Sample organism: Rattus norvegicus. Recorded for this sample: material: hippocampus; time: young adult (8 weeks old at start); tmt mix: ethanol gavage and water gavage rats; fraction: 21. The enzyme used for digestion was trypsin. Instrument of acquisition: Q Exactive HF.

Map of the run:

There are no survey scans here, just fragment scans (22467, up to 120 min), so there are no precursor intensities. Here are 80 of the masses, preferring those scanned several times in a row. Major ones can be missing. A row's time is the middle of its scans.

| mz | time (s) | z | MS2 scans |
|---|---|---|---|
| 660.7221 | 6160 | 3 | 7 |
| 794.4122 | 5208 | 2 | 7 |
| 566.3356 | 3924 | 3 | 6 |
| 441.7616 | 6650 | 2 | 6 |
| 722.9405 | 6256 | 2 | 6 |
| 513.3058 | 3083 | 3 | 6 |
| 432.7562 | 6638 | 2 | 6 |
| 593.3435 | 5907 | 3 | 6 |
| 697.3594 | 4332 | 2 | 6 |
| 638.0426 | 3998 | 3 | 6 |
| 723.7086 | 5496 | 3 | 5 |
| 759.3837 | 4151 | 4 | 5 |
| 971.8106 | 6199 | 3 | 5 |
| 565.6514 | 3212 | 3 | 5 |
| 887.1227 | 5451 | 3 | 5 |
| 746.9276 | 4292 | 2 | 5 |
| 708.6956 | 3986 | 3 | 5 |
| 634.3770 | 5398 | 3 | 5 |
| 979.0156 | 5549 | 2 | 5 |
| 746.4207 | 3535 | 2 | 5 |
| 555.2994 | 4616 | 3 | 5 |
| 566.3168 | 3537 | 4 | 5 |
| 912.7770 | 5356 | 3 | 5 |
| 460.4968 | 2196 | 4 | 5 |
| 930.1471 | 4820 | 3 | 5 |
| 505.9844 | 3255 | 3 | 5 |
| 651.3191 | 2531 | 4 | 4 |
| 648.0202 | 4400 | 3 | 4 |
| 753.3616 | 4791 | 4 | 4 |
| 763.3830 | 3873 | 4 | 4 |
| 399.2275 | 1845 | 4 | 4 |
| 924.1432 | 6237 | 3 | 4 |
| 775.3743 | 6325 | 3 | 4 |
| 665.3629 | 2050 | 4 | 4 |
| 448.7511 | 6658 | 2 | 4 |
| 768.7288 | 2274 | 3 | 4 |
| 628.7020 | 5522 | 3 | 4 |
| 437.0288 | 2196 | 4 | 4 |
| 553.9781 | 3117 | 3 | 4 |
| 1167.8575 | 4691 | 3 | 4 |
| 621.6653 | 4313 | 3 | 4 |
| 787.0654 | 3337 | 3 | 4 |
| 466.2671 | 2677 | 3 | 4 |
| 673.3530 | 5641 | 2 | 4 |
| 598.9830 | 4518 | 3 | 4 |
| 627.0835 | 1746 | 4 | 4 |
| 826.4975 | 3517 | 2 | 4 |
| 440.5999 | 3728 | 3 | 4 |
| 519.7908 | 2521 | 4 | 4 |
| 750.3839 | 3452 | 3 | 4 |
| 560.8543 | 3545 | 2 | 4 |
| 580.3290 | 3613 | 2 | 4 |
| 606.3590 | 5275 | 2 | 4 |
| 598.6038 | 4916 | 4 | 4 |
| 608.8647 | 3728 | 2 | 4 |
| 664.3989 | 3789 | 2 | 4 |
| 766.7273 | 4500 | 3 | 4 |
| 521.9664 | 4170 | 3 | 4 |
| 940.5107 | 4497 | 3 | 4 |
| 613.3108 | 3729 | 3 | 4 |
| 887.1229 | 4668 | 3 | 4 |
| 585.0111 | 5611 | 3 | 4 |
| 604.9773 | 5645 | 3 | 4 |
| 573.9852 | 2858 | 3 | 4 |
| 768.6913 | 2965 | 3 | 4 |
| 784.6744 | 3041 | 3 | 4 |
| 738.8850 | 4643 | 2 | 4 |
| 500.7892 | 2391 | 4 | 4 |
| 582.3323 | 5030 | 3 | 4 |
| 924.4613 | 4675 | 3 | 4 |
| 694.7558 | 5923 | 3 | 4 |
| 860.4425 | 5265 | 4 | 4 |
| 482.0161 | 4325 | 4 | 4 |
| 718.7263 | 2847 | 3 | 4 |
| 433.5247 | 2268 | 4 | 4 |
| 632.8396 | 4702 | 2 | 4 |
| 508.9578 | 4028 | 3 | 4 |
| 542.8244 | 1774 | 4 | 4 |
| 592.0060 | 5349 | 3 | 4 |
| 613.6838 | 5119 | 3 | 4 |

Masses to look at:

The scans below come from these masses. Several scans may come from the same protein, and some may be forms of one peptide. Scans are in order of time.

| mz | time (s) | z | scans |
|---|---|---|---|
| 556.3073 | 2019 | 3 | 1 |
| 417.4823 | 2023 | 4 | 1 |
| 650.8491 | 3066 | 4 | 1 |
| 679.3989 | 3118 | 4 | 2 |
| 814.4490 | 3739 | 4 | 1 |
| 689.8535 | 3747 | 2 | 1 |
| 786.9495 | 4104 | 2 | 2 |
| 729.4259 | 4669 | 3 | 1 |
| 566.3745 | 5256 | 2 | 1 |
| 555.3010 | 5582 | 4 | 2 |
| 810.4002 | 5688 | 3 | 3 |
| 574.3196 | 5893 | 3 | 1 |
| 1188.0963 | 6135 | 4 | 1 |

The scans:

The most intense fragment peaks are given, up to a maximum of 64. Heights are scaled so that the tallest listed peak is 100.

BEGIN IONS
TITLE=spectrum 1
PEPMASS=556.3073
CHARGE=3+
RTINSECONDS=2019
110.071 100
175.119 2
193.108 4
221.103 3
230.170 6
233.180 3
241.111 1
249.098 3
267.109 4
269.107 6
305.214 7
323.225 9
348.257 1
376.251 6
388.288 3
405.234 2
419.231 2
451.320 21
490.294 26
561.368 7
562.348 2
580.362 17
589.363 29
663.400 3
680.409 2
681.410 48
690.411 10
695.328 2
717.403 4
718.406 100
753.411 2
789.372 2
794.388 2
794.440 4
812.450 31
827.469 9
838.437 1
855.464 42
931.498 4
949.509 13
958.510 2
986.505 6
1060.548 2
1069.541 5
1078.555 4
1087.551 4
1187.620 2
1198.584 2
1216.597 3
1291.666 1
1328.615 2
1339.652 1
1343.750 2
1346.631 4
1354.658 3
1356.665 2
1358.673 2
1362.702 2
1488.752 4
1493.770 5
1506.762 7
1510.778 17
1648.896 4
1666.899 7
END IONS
Best match: [+304.2071]-ANVEHMTEK[+304.2071]
Posterior probability: 0.99
Protein: ATP-dependent 6-phosphofructokinase, liver type (Pfkl, P30835)
Peaks accounted for:
451.320 y1
580.362 y2
681.410 y3
812.450 y4
949.509 y5
1078.555 y6
1291.666 y8
376.251 b1
490.294 b2
589.363 b3
718.406 b4
855.464 b5
986.505 b6
1087.551 b7
1216.597 b8
562.348 y2-H2O
663.400 y3-H2O
794.440 y4-H2O
931.498 y5-H2O
1060.548 y6-H2O
838.437 b5-NH3
419.231 b5-H2O^2
1069.541 b7-H2O
1198.584 b8-H2O
348.257 a1
561.368 a3
690.411 a4
827.469 a5
958.510 a6
1666.899 precursor
241.111 internal HM-CO
249.098 internal EH-H2O
267.109 internal EH
269.107 internal HM
110.071 imm(H)
305.214 tag ion

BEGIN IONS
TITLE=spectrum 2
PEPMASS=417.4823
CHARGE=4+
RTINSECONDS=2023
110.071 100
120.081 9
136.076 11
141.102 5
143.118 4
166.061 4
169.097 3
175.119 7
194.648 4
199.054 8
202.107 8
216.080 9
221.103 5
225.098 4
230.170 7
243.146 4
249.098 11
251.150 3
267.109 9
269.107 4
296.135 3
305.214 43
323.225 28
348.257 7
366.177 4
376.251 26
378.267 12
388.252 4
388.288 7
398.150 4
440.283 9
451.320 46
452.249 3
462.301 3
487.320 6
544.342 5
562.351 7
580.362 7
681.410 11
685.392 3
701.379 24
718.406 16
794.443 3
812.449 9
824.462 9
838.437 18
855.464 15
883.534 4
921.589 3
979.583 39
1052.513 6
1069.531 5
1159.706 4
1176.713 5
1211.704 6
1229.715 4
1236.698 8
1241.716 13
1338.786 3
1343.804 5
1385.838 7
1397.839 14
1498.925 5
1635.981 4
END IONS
Same neutral mass as scan 1, in a different charge state and at about the same time. Recurring here: that scan's b1, b4, b5, y1, y2, y3 and y4.
Best match: [+304.2071]-ANVEHMTEK[+304.2071]
Posterior probability: 0.99
Protein: ATP-dependent 6-phosphofructokinase, liver type (Pfkl, P30835)
Peaks accounted for:
451.320 y1
580.362 y2
681.410 y3
812.449 y4
376.251 b1
718.406 b4
855.464 b5
562.351 y2-H2O
794.443 y4-H2O
701.379 b4-NH3
838.437 b5-NH3
348.257 a1
462.301 a2
249.098 internal EH-H2O
267.109 internal EH
269.107 internal HM
366.177 internal VEH
398.150 internal EHM
110.071 imm(H)
305.214 tag ion

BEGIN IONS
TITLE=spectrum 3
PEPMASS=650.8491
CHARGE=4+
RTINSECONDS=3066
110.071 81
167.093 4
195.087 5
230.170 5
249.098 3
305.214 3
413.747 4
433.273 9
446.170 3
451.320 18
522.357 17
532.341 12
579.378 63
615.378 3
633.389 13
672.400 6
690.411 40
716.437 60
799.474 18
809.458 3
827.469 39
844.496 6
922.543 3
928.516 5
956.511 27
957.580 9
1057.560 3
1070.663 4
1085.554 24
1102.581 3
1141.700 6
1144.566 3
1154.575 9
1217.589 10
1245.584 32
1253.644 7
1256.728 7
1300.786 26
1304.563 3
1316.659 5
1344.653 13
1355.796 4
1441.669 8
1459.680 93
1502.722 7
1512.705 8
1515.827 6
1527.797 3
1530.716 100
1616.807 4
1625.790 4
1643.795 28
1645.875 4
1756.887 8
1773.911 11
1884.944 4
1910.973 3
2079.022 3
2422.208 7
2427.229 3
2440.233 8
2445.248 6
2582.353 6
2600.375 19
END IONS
Best match: [+304.2071]-GAVTGHEEC[+57.0215]VDALLQHGAK[+304.2071]
Posterior probability: 0.99
Protein: Ankyrin repeat domain 28 (Ankrd28, A0A8I6APS9)
Peaks accounted for:
451.320 y1
522.357 y2
579.378 y3
716.437 y4
844.496 y5
957.580 y6
1070.663 y7
1141.700 y8
1256.728 y9
1355.796 y10
1515.827 y11
1773.911 y13
1910.973 y14
433.273 b2
532.341 b3
633.389 b4
690.411 b5
827.469 b6
956.511 b7
1085.554 b8
1245.584 b9
1344.653 b10
1459.680 b11
1530.716 b12
1643.795 b13
1756.887 b14
1884.944 b15
2079.022 b17
615.378 b4-H2O
672.400 b5-H2O
809.458 b6-H2O
1441.669 b11-H2O
1512.705 b12-H2O
1625.790 b13-H2O
799.474 a6
928.516 a7
1057.560 a8
1217.589 a9
1316.659 a10
1502.722 a12
2600.375 precursor
167.093 internal GH-CO
195.087 internal GH
446.170 internal C[+57.0215]VDA
110.071 imm(H)
305.214 tag ion

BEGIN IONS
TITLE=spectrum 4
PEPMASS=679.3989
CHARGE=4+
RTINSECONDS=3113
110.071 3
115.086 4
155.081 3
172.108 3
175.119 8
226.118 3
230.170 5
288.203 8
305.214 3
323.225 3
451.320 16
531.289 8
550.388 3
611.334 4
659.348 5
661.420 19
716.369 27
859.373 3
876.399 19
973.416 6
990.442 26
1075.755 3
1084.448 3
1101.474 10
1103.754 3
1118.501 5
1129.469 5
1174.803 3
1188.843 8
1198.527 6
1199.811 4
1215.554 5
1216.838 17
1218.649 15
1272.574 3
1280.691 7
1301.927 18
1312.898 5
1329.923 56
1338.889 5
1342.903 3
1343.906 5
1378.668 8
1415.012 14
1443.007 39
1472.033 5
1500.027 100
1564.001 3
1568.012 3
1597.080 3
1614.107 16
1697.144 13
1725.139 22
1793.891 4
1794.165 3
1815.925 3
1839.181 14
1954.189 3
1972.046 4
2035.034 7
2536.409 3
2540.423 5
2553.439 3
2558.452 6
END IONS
Best match: [+304.2071]-K[+304.2071]RPIILIGPQNC[+57.0215]GQNELR
Posterior probability: 0.99
Protein: Protein PALS1 (Pals1, B4F7E7)
Peaks accounted for:
175.119 y1
288.203 y2
531.289 y4
659.348 y5
716.369 y6
876.399 y7
990.442 y8
1118.501 y9
1215.554 y10
1272.574 y11
1103.754 b4
1216.838 b5
1329.923 b6
1443.007 b7
1500.027 b8
1597.080 b9
1725.139 b10
1839.181 b11
859.373 y7-NH3
973.416 y8-NH3
1101.474 y9-NH3
1198.527 y10-NH3
1199.811 b5-NH3
1312.898 b6-NH3
1075.755 a4
1188.843 a5
1301.927 a6
1415.012 a7
1472.033 a8
1697.144 a10
155.081 internal GP
226.118 internal PQ
305.214 tag ion

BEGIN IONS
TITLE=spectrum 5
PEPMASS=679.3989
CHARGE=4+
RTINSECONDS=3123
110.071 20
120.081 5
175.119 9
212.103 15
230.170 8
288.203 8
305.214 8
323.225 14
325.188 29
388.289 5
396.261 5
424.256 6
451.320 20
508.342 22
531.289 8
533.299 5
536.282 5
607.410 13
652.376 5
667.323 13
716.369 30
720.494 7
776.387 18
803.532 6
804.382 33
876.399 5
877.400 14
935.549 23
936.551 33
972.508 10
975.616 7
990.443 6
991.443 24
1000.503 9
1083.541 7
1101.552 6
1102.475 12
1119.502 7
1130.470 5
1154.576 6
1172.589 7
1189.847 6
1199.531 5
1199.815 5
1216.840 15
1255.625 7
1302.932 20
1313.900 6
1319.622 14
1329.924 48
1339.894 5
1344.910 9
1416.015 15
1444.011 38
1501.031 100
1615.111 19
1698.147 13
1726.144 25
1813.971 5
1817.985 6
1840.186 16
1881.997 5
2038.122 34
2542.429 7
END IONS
Same precursor as scan 4 and at about the same time. The peaks in common include that scan's b5, b6, y1, y2, y4, y6, y7 and y8.
Best match: [+304.2071]-K[+304.2071]RPIILIGPQNC[+57.0215]GQNELR
Posterior probability: 0.90
Protein: Protein PALS1 (Pals1, B4F7E7)
Peaks accounted for:
175.119 y1
288.203 y2
531.289 y4
716.369 y6
876.399 y7
990.443 y8
1216.840 b5
1329.924 b6
1199.815 b5-NH3
305.214 tag ion

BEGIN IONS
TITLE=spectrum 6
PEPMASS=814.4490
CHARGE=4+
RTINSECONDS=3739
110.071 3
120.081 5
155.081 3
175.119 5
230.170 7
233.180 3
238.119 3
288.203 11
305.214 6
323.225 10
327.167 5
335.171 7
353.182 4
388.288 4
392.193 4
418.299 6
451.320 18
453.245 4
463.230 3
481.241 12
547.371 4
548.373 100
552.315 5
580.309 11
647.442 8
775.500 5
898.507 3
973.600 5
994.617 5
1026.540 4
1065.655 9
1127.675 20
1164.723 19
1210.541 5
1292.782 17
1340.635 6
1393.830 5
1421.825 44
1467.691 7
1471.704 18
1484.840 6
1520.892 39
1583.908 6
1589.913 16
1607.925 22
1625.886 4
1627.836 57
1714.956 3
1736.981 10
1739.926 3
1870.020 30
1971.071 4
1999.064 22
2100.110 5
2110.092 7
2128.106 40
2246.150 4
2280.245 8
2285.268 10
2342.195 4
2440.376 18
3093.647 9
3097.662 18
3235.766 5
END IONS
Best match: [+304.2071]-K[+304.2071]QEAVQEVSFDEEPGPTGAVPK[+304.2071]
Posterior probability: 0.99
Protein: non-specific serine/threonine protein kinase (Mast3, A0A8I6A5R8)
Peaks accounted for:
451.320 y1
548.373 y2
647.442 y3
775.500 y5
973.600 y7
1127.675 y9
994.617 b3
1065.655 b4
1164.723 b5
1292.782 b6
1421.825 b7
1520.892 b8
1607.925 b9
1870.020 b11
1999.064 b12
2128.106 b13
1589.913 b9-H2O
1736.981 b10-H2O
2110.092 b13-H2O
1393.830 a7
1971.071 a12
2100.110 a13
155.081 internal PG
327.167 internal PTGA
353.182 internal PGPT
481.241 internal PGPTGA
120.081 imm(F)
305.214 tag ion

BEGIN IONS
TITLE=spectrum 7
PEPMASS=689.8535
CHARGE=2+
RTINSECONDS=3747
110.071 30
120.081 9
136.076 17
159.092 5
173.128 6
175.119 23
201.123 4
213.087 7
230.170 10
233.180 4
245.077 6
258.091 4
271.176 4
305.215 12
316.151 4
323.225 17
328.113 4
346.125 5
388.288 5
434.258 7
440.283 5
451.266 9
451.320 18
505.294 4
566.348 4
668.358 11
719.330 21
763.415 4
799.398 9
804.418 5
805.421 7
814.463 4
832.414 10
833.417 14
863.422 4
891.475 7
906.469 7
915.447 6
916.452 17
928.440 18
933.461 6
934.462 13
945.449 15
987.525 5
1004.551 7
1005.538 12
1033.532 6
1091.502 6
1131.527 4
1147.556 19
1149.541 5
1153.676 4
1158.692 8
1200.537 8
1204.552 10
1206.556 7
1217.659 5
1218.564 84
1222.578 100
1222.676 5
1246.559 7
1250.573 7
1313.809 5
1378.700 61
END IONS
Best match: [+304.2071]-EAYMEYLR
Posterior probability: 0.99
Protein: VPS9 domain containing 1 (Vps9d1, A0A8J8XTW6)
Peaks accounted for:
175.119 y1
451.266 y3
945.449 y7
434.258 b1
505.294 b2
668.358 b3
799.398 b4
928.440 b5
1091.502 b6
271.176 y2-NH3
1378.700 precursor
136.076 imm(Y)
305.215 tag ion

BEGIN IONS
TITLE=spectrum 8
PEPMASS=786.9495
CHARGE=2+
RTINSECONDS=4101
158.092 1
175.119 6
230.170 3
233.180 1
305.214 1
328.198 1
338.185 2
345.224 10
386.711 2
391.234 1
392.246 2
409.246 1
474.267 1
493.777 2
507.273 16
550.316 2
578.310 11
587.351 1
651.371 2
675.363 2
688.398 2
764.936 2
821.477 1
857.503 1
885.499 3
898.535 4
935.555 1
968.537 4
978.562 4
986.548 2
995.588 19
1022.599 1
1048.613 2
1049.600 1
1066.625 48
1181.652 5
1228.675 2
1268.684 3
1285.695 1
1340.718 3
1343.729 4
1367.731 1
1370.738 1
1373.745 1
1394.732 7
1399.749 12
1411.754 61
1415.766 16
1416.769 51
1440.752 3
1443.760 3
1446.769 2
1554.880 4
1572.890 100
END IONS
Best match: [+304.2071]-SDAPPLTLEGIR
Posterior probability: 0.99
Protein: Acyl carrier protein (Ndufab1, A0ABK0LSE6)
Peaks accounted for:
175.119 y1
345.224 y3
474.267 y4
587.351 y5
688.398 y6
898.535 y8
995.588 y9
1066.625 y10
1181.652 y11
392.246 b1
507.273 b2
578.310 b3
675.363 b4
885.499 b6
986.548 b7
1228.675 b9
1285.695 b10
158.092 y1-NH3
328.198 y3-NH3
978.562 y9-NH3
1048.613 y10-H2O
1049.600 y10-NH3
968.537 b7-H2O
550.316 a3
857.503 a6
1572.890 precursor
409.246 internal PPLT
651.371 internal PPLTLE
305.214 tag ion

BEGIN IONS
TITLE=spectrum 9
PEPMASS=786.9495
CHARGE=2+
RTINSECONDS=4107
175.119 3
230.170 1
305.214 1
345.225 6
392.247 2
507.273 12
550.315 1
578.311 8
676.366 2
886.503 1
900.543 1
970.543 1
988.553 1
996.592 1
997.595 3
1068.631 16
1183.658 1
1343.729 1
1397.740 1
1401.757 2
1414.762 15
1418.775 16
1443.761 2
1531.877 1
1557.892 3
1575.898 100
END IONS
The same precursor as scan 8 and at about the same time. Shared peaks include that scan's b1, b2, b3, y1 and y3.
Best match: [+304.2071]-SDAPPLTLEGIR
Posterior probability: 0.75
Alternative assignments: none of these (prob. 0.25)
Protein: Acyl carrier protein (Ndufab1, A0ABK0LSE6), if the peptide is right
Peaks accounted for:
175.119 y1
345.225 y3
392.247 b1
507.273 b2
578.311 b3
550.315 a3
305.214 tag ion

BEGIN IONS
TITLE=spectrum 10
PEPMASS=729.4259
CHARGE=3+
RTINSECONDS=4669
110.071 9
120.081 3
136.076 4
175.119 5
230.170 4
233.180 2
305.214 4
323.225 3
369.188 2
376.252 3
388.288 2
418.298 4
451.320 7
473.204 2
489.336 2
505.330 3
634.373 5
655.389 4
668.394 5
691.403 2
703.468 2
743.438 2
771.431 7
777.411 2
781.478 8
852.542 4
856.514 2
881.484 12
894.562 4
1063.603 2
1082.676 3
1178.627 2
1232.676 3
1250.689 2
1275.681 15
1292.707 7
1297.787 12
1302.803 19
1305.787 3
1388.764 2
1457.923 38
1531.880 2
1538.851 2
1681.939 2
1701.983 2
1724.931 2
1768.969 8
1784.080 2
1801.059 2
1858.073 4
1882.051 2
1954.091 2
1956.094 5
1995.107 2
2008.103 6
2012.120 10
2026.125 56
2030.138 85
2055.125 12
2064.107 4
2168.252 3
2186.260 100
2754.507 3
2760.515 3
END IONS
Best match: [+304.2071]-LSYLLPSARPELGVGPGR
Posterior probability: 0.99
Protein: Dual E2 ubiquitin-conjugating enzyme/E3 ubiquitin-protein ligase BIRC6 (Birc6, A0A0G2JZ53)
Peaks accounted for:
175.119 y1
655.389 y7
881.484 y9
1292.707 y13
1681.939 y16
1768.969 y17
418.298 b1
505.330 b2
668.394 b3
781.478 b4
894.562 b5
1305.787 b9
1531.880 b11
1701.983 b13
1801.059 b14
1858.073 b15
369.188 y4-NH3
1178.627 y12-NH3
1275.681 y13-NH3
1388.764 y14-NH3
1995.107 b17-NH3
2186.260 precursor
136.076 imm(Y)
305.214 tag ion

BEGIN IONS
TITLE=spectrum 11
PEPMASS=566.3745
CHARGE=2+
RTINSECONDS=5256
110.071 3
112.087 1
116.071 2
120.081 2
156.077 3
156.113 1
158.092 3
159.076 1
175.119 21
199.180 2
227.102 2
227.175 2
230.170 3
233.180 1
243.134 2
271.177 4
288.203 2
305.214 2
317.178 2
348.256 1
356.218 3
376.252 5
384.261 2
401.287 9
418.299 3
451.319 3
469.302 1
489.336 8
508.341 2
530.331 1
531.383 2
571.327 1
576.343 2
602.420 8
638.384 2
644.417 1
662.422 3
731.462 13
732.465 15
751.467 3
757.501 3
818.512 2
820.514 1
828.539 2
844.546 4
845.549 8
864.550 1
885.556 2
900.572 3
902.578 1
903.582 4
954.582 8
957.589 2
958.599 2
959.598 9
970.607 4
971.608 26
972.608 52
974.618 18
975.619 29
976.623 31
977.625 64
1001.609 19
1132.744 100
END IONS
Best match: [+304.2071]-ALLELLR
Posterior probability: 0.99
Protein: Dual E2 ubiquitin-conjugating enzyme/E3 ubiquitin-protein ligase BIRC6 (Birc6, A0A0G2JZ53)
Peaks accounted for:
175.119 y1
288.203 y2
401.287 y3
530.331 y4
376.252 b1
489.336 b2
602.420 b3
731.462 b4
844.546 b5
158.092 y1-NH3
271.177 y2-NH3
384.261 y3-NH3
348.256 a1
112.087 imm(R-NH3)
305.214 tag ion

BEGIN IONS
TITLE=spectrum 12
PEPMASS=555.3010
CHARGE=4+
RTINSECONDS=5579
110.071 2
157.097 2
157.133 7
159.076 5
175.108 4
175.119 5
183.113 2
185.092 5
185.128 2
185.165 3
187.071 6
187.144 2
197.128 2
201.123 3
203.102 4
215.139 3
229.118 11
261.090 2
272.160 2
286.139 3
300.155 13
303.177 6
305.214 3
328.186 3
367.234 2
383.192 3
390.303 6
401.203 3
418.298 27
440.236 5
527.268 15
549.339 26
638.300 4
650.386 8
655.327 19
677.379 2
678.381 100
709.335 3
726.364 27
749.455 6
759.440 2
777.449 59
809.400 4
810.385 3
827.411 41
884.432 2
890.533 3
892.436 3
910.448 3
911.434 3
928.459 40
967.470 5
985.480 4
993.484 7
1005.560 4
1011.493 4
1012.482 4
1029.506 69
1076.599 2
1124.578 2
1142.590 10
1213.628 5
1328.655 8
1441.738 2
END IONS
Best match: [+304.2071]-IMEVIDAITTTAQSHQR
Posterior probability: 0.99
Protein: ATP-dependent 6-phosphofructokinase, liver type (Pfkl, P30835)
Peaks accounted for:
175.119 y1
303.177 y2
440.236 y3
527.268 y4
655.327 y5
726.364 y6
827.411 y7
928.459 y8
1029.506 y9
1142.590 y10
1213.628 y11
1328.655 y12
1441.738 y13
418.298 b1
549.339 b2
678.381 b3
777.449 b4
890.533 b5
1005.560 b6
1076.599 b7
638.300 y5-NH3
709.335 y6-NH3
809.400 y7-H2O
810.385 y7-NH3
910.448 y8-H2O
911.434 y8-NH3
1011.493 y9-H2O
1012.482 y9-NH3
1124.578 y10-H2O
892.436 y16-NH3^2
759.440 b4-H2O
390.303 a1
650.386 a3
749.455 a4
157.133 internal AI-CO
159.076 internal DA-CO
175.108 internal TT-CO
185.092 internal TT-H2O
185.128 internal AI
187.071 internal DA
187.144 internal IT-CO
197.128 internal IT-H2O
201.123 internal EV-CO
203.102 internal TT
215.139 internal IT
229.118 internal EV
261.090 internal ME
300.155 internal IDA
328.186 internal VID
401.203 internal DAIT
110.071 imm(H)
305.214 tag ion

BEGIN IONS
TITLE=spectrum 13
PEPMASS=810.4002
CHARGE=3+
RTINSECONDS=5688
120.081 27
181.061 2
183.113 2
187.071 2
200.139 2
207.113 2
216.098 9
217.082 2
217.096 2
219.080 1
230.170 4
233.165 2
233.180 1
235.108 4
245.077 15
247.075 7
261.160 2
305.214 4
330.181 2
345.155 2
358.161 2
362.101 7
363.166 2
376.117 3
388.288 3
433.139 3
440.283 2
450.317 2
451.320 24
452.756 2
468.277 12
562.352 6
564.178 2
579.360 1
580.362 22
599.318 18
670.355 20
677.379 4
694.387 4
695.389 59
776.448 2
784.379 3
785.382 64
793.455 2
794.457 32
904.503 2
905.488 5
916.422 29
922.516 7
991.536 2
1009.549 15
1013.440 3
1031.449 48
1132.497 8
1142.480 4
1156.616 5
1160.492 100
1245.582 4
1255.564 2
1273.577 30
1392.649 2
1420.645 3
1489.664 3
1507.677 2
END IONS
Best match: [+304.2071]-YMADMN[+0.9840]ELFSQVDEK[+304.2071]
Posterior probability: 0.99
Protein: E3 ubiquitin-protein ligase CHIP (Stub1, A6HD62)
Peaks accounted for:
451.320 y1
580.362 y2
695.389 y3
794.457 y4
922.516 y5
1009.549 y6
1156.616 y7
468.277 b1
599.318 b2
670.355 b3
785.382 b4
916.422 b5
1031.449 b6
1160.492 b7
1273.577 b8
1420.645 b9
1507.677 b10
562.352 y2-H2O
677.379 y3-H2O
776.448 y4-H2O
904.503 y5-H2O
905.488 y5-NH3
452.756 y5-H2O^2
991.536 y6-H2O
1013.440 b6-H2O
1142.480 b7-H2O
1255.564 b8-H2O
1489.664 b10-H2O
440.283 a1
1132.497 a7
1245.582 a8
1392.649 a9
187.071 internal AD
207.113 internal FS-CO
216.098 internal SQ
217.082 internal N[+0.9840]E-CO
217.096 internal FS-H2O
219.080 internal DM-CO
233.165 internal LF-CO
235.108 internal FS
245.077 internal N[+0.9840]E
247.075 internal DM
261.160 internal LF
345.155 internal FSQ-H2O
358.161 internal N[+0.9840]EL
362.101 internal DMN[+0.9840]
363.166 internal FSQ
376.117 internal MN[+0.9840]E
433.139 internal ADMN[+0.9840]
120.081 imm(F)
305.214 tag ion

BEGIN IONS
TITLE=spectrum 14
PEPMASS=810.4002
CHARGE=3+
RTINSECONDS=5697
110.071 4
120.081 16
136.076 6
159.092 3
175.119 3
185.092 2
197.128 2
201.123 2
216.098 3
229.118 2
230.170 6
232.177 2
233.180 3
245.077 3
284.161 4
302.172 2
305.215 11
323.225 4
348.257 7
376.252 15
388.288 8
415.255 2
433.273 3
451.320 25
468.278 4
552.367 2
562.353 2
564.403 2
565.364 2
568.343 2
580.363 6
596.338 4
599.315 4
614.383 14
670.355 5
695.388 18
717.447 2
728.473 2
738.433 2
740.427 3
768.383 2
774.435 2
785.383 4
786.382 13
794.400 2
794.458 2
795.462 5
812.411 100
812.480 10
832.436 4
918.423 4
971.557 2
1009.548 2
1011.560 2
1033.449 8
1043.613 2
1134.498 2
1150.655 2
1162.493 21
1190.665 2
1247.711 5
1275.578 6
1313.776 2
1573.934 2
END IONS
Same precursor as scan 13 and at about the same time. Shared peaks include scan 13's b2, b3, b4, y1, y2, y3, y4 and y6.
Best match: [+304.2071]-YMADMN[+0.9840]ELFSQVDEK[+304.2071]
Posterior probability: 0.90
Protein: E3 ubiquitin-protein ligase CHIP (Stub1, A6HD62)
Peaks accounted for:
451.320 y1
580.363 y2
695.388 y3
794.458 y4
1009.548 y6
468.278 b1
599.315 b2
670.355 b3
785.383 b4
562.353 y2-H2O
120.081 imm(F)
136.076 imm(Y)
305.215 tag ion

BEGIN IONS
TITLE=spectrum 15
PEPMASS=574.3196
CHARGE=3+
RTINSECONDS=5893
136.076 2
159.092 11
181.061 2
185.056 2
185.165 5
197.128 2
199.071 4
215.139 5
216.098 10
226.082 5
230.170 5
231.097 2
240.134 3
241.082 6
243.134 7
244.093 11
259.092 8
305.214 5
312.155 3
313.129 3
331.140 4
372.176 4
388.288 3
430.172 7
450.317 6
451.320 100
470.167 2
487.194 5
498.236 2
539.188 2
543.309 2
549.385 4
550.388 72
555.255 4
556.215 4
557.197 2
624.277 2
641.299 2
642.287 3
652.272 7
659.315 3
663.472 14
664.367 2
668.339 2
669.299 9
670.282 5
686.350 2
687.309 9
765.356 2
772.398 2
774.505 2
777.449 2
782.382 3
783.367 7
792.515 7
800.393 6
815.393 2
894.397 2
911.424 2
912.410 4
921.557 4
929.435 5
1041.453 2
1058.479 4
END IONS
Best match: NEWGSLLEELVK[+304.2071]
Posterior probability: 0.99
Protein: ATP-dependent 6-phosphofructokinase, liver type (Pfkl, P30835)
Peaks accounted for:
451.320 y1
550.388 y2
663.472 y3
792.515 y4
921.557 y5
244.093 b2
430.172 b3
487.194 b4
687.309 b6
800.393 b7
929.435 b8
1058.479 b9
774.505 y4-H2O
226.082 b2-H2O
470.167 b4-NH3
556.215 b5-H2O
557.197 b5-NH3
669.299 b6-H2O
670.282 b6-NH3
782.382 b7-H2O
783.367 b7-NH3
911.424 b8-H2O
912.410 b8-NH3
1041.453 b9-NH3
216.098 a2
659.315 a6
772.398 a7
215.139 internal LE-CO
231.097 internal EE-CO
241.082 internal EE-H2O
243.134 internal LE
259.092 internal EE
313.129 internal WGS-H2O
331.140 internal WGS
372.176 internal LEE
159.092 imm(W)
305.214 tag ion

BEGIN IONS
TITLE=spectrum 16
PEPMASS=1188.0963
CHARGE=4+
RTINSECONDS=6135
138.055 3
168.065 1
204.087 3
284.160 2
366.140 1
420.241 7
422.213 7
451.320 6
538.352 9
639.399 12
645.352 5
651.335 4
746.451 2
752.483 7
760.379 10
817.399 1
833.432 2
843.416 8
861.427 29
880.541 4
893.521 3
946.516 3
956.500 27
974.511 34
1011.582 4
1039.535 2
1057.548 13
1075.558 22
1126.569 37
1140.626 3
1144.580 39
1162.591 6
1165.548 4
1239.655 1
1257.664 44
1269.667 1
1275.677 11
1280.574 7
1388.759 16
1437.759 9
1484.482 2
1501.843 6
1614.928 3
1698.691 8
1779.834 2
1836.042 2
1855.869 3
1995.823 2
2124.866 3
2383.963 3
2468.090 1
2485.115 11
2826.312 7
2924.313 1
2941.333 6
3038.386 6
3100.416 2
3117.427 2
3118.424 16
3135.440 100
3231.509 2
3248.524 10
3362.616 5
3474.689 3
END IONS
Best match: [+304.2071]-DPQDTITSLILLPPDILDNREDDC[+57.0215]EEPAEEMQLTSK[+304.2071]
Posterior probability: 0.99
Protein: Dual E2 ubiquitin-conjugating enzyme/E3 ubiquitin-protein ligase BIRC6 (Birc6, A0A0G2JZ53)
Peaks accounted for:
451.320 y1
538.352 y2
639.399 y3
752.483 y4
880.541 y5
1011.582 y6
1140.626 y7
1269.667 y8
1437.759 y10
1855.869 y13
2485.115 y18
2826.312 y21
2941.333 y22
3038.386 y23
3135.440 y24
3248.524 y25
3474.689 y27
420.241 b1
645.352 b3
760.379 b4
861.427 b5
974.511 b6
1075.558 b7
1162.591 b8
1275.677 b9
1388.759 b10
1501.843 b11
1614.928 b12
2468.090 y18-NH3
2924.313 y22-NH3
3117.427 y24-H2O
3118.424 y24-NH3
3231.509 y25-NH3
843.416 b5-H2O
956.500 b6-H2O
1057.548 b7-H2O
1144.580 b8-H2O
1257.664 b9-H2O
833.432 a5
946.516 a6
651.335 internal PPDILD

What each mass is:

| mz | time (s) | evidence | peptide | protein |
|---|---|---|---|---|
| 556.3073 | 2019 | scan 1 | [+304.2071]-ANVEHMTEK[+304.2071] | Pfkl |
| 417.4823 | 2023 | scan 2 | [+304.2071]-ANVEHMTEK[+304.2071] | Pfkl |
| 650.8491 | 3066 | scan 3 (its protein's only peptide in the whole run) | [+304.2071]-GAVTGHEEC[+57.0215]VDALLQHGAK[+304.2071] | Ankrd28 (rests on one peptide) |
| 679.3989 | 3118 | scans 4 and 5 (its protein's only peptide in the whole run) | [+304.2071]-K[+304.2071]RPIILIGPQNC[+57.0215]GQNELR | Pals1 (rests on one peptide) |
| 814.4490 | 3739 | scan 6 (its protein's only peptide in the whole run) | [+304.2071]-K[+304.2071]QEAVQEVSFDEEPGPTGAVPK[+304.2071] | Mast3 (rests on one peptide) |
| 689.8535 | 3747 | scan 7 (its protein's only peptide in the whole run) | [+304.2071]-EAYMEYLR | Vps9d1 (rests on one peptide) |
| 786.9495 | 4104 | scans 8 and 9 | [+304.2071]-SDAPPLTLEGIR | Ndufab1 |
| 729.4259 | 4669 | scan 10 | [+304.2071]-LSYLLPSARPELGVGPGR | Birc6 |
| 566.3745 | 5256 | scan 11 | [+304.2071]-ALLELLR | Birc6 |
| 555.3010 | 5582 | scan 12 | [+304.2071]-IMEVIDAITTTAQSHQR | Pfkl |
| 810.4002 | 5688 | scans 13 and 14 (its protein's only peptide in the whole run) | [+304.2071]-YMADMN[+0.9840]ELFSQVDEK[+304.2071] | Stub1 (rests on one peptide) |
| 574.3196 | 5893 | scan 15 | NEWGSLLEELVK[+304.2071] | Pfkl |
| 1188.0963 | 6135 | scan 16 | [+304.2071]-DPQDTITSLILLPPDILDNREDDC[+57.0215]EEPAEEMQLTSK[+304.2071] | Birc6 |

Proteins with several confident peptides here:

- Scans 1, 2, 12 and 15: 3 peptides of ATP-dependent 6-phosphofructokinase, liver type (Pfkl, P30835). These scans cover residues 130-141, 185-201 and 606-614 of its 780 residues.
- Scans 10, 11 and 16: 3 peptides of Dual E2 ubiquitin-conjugating enzyme/E3 ubiquitin-protein ligase BIRC6 (Birc6, A0A0G2JZ53). These scans cover residues 319-336, 911-946 and 4485-4491 of its 4949 residues.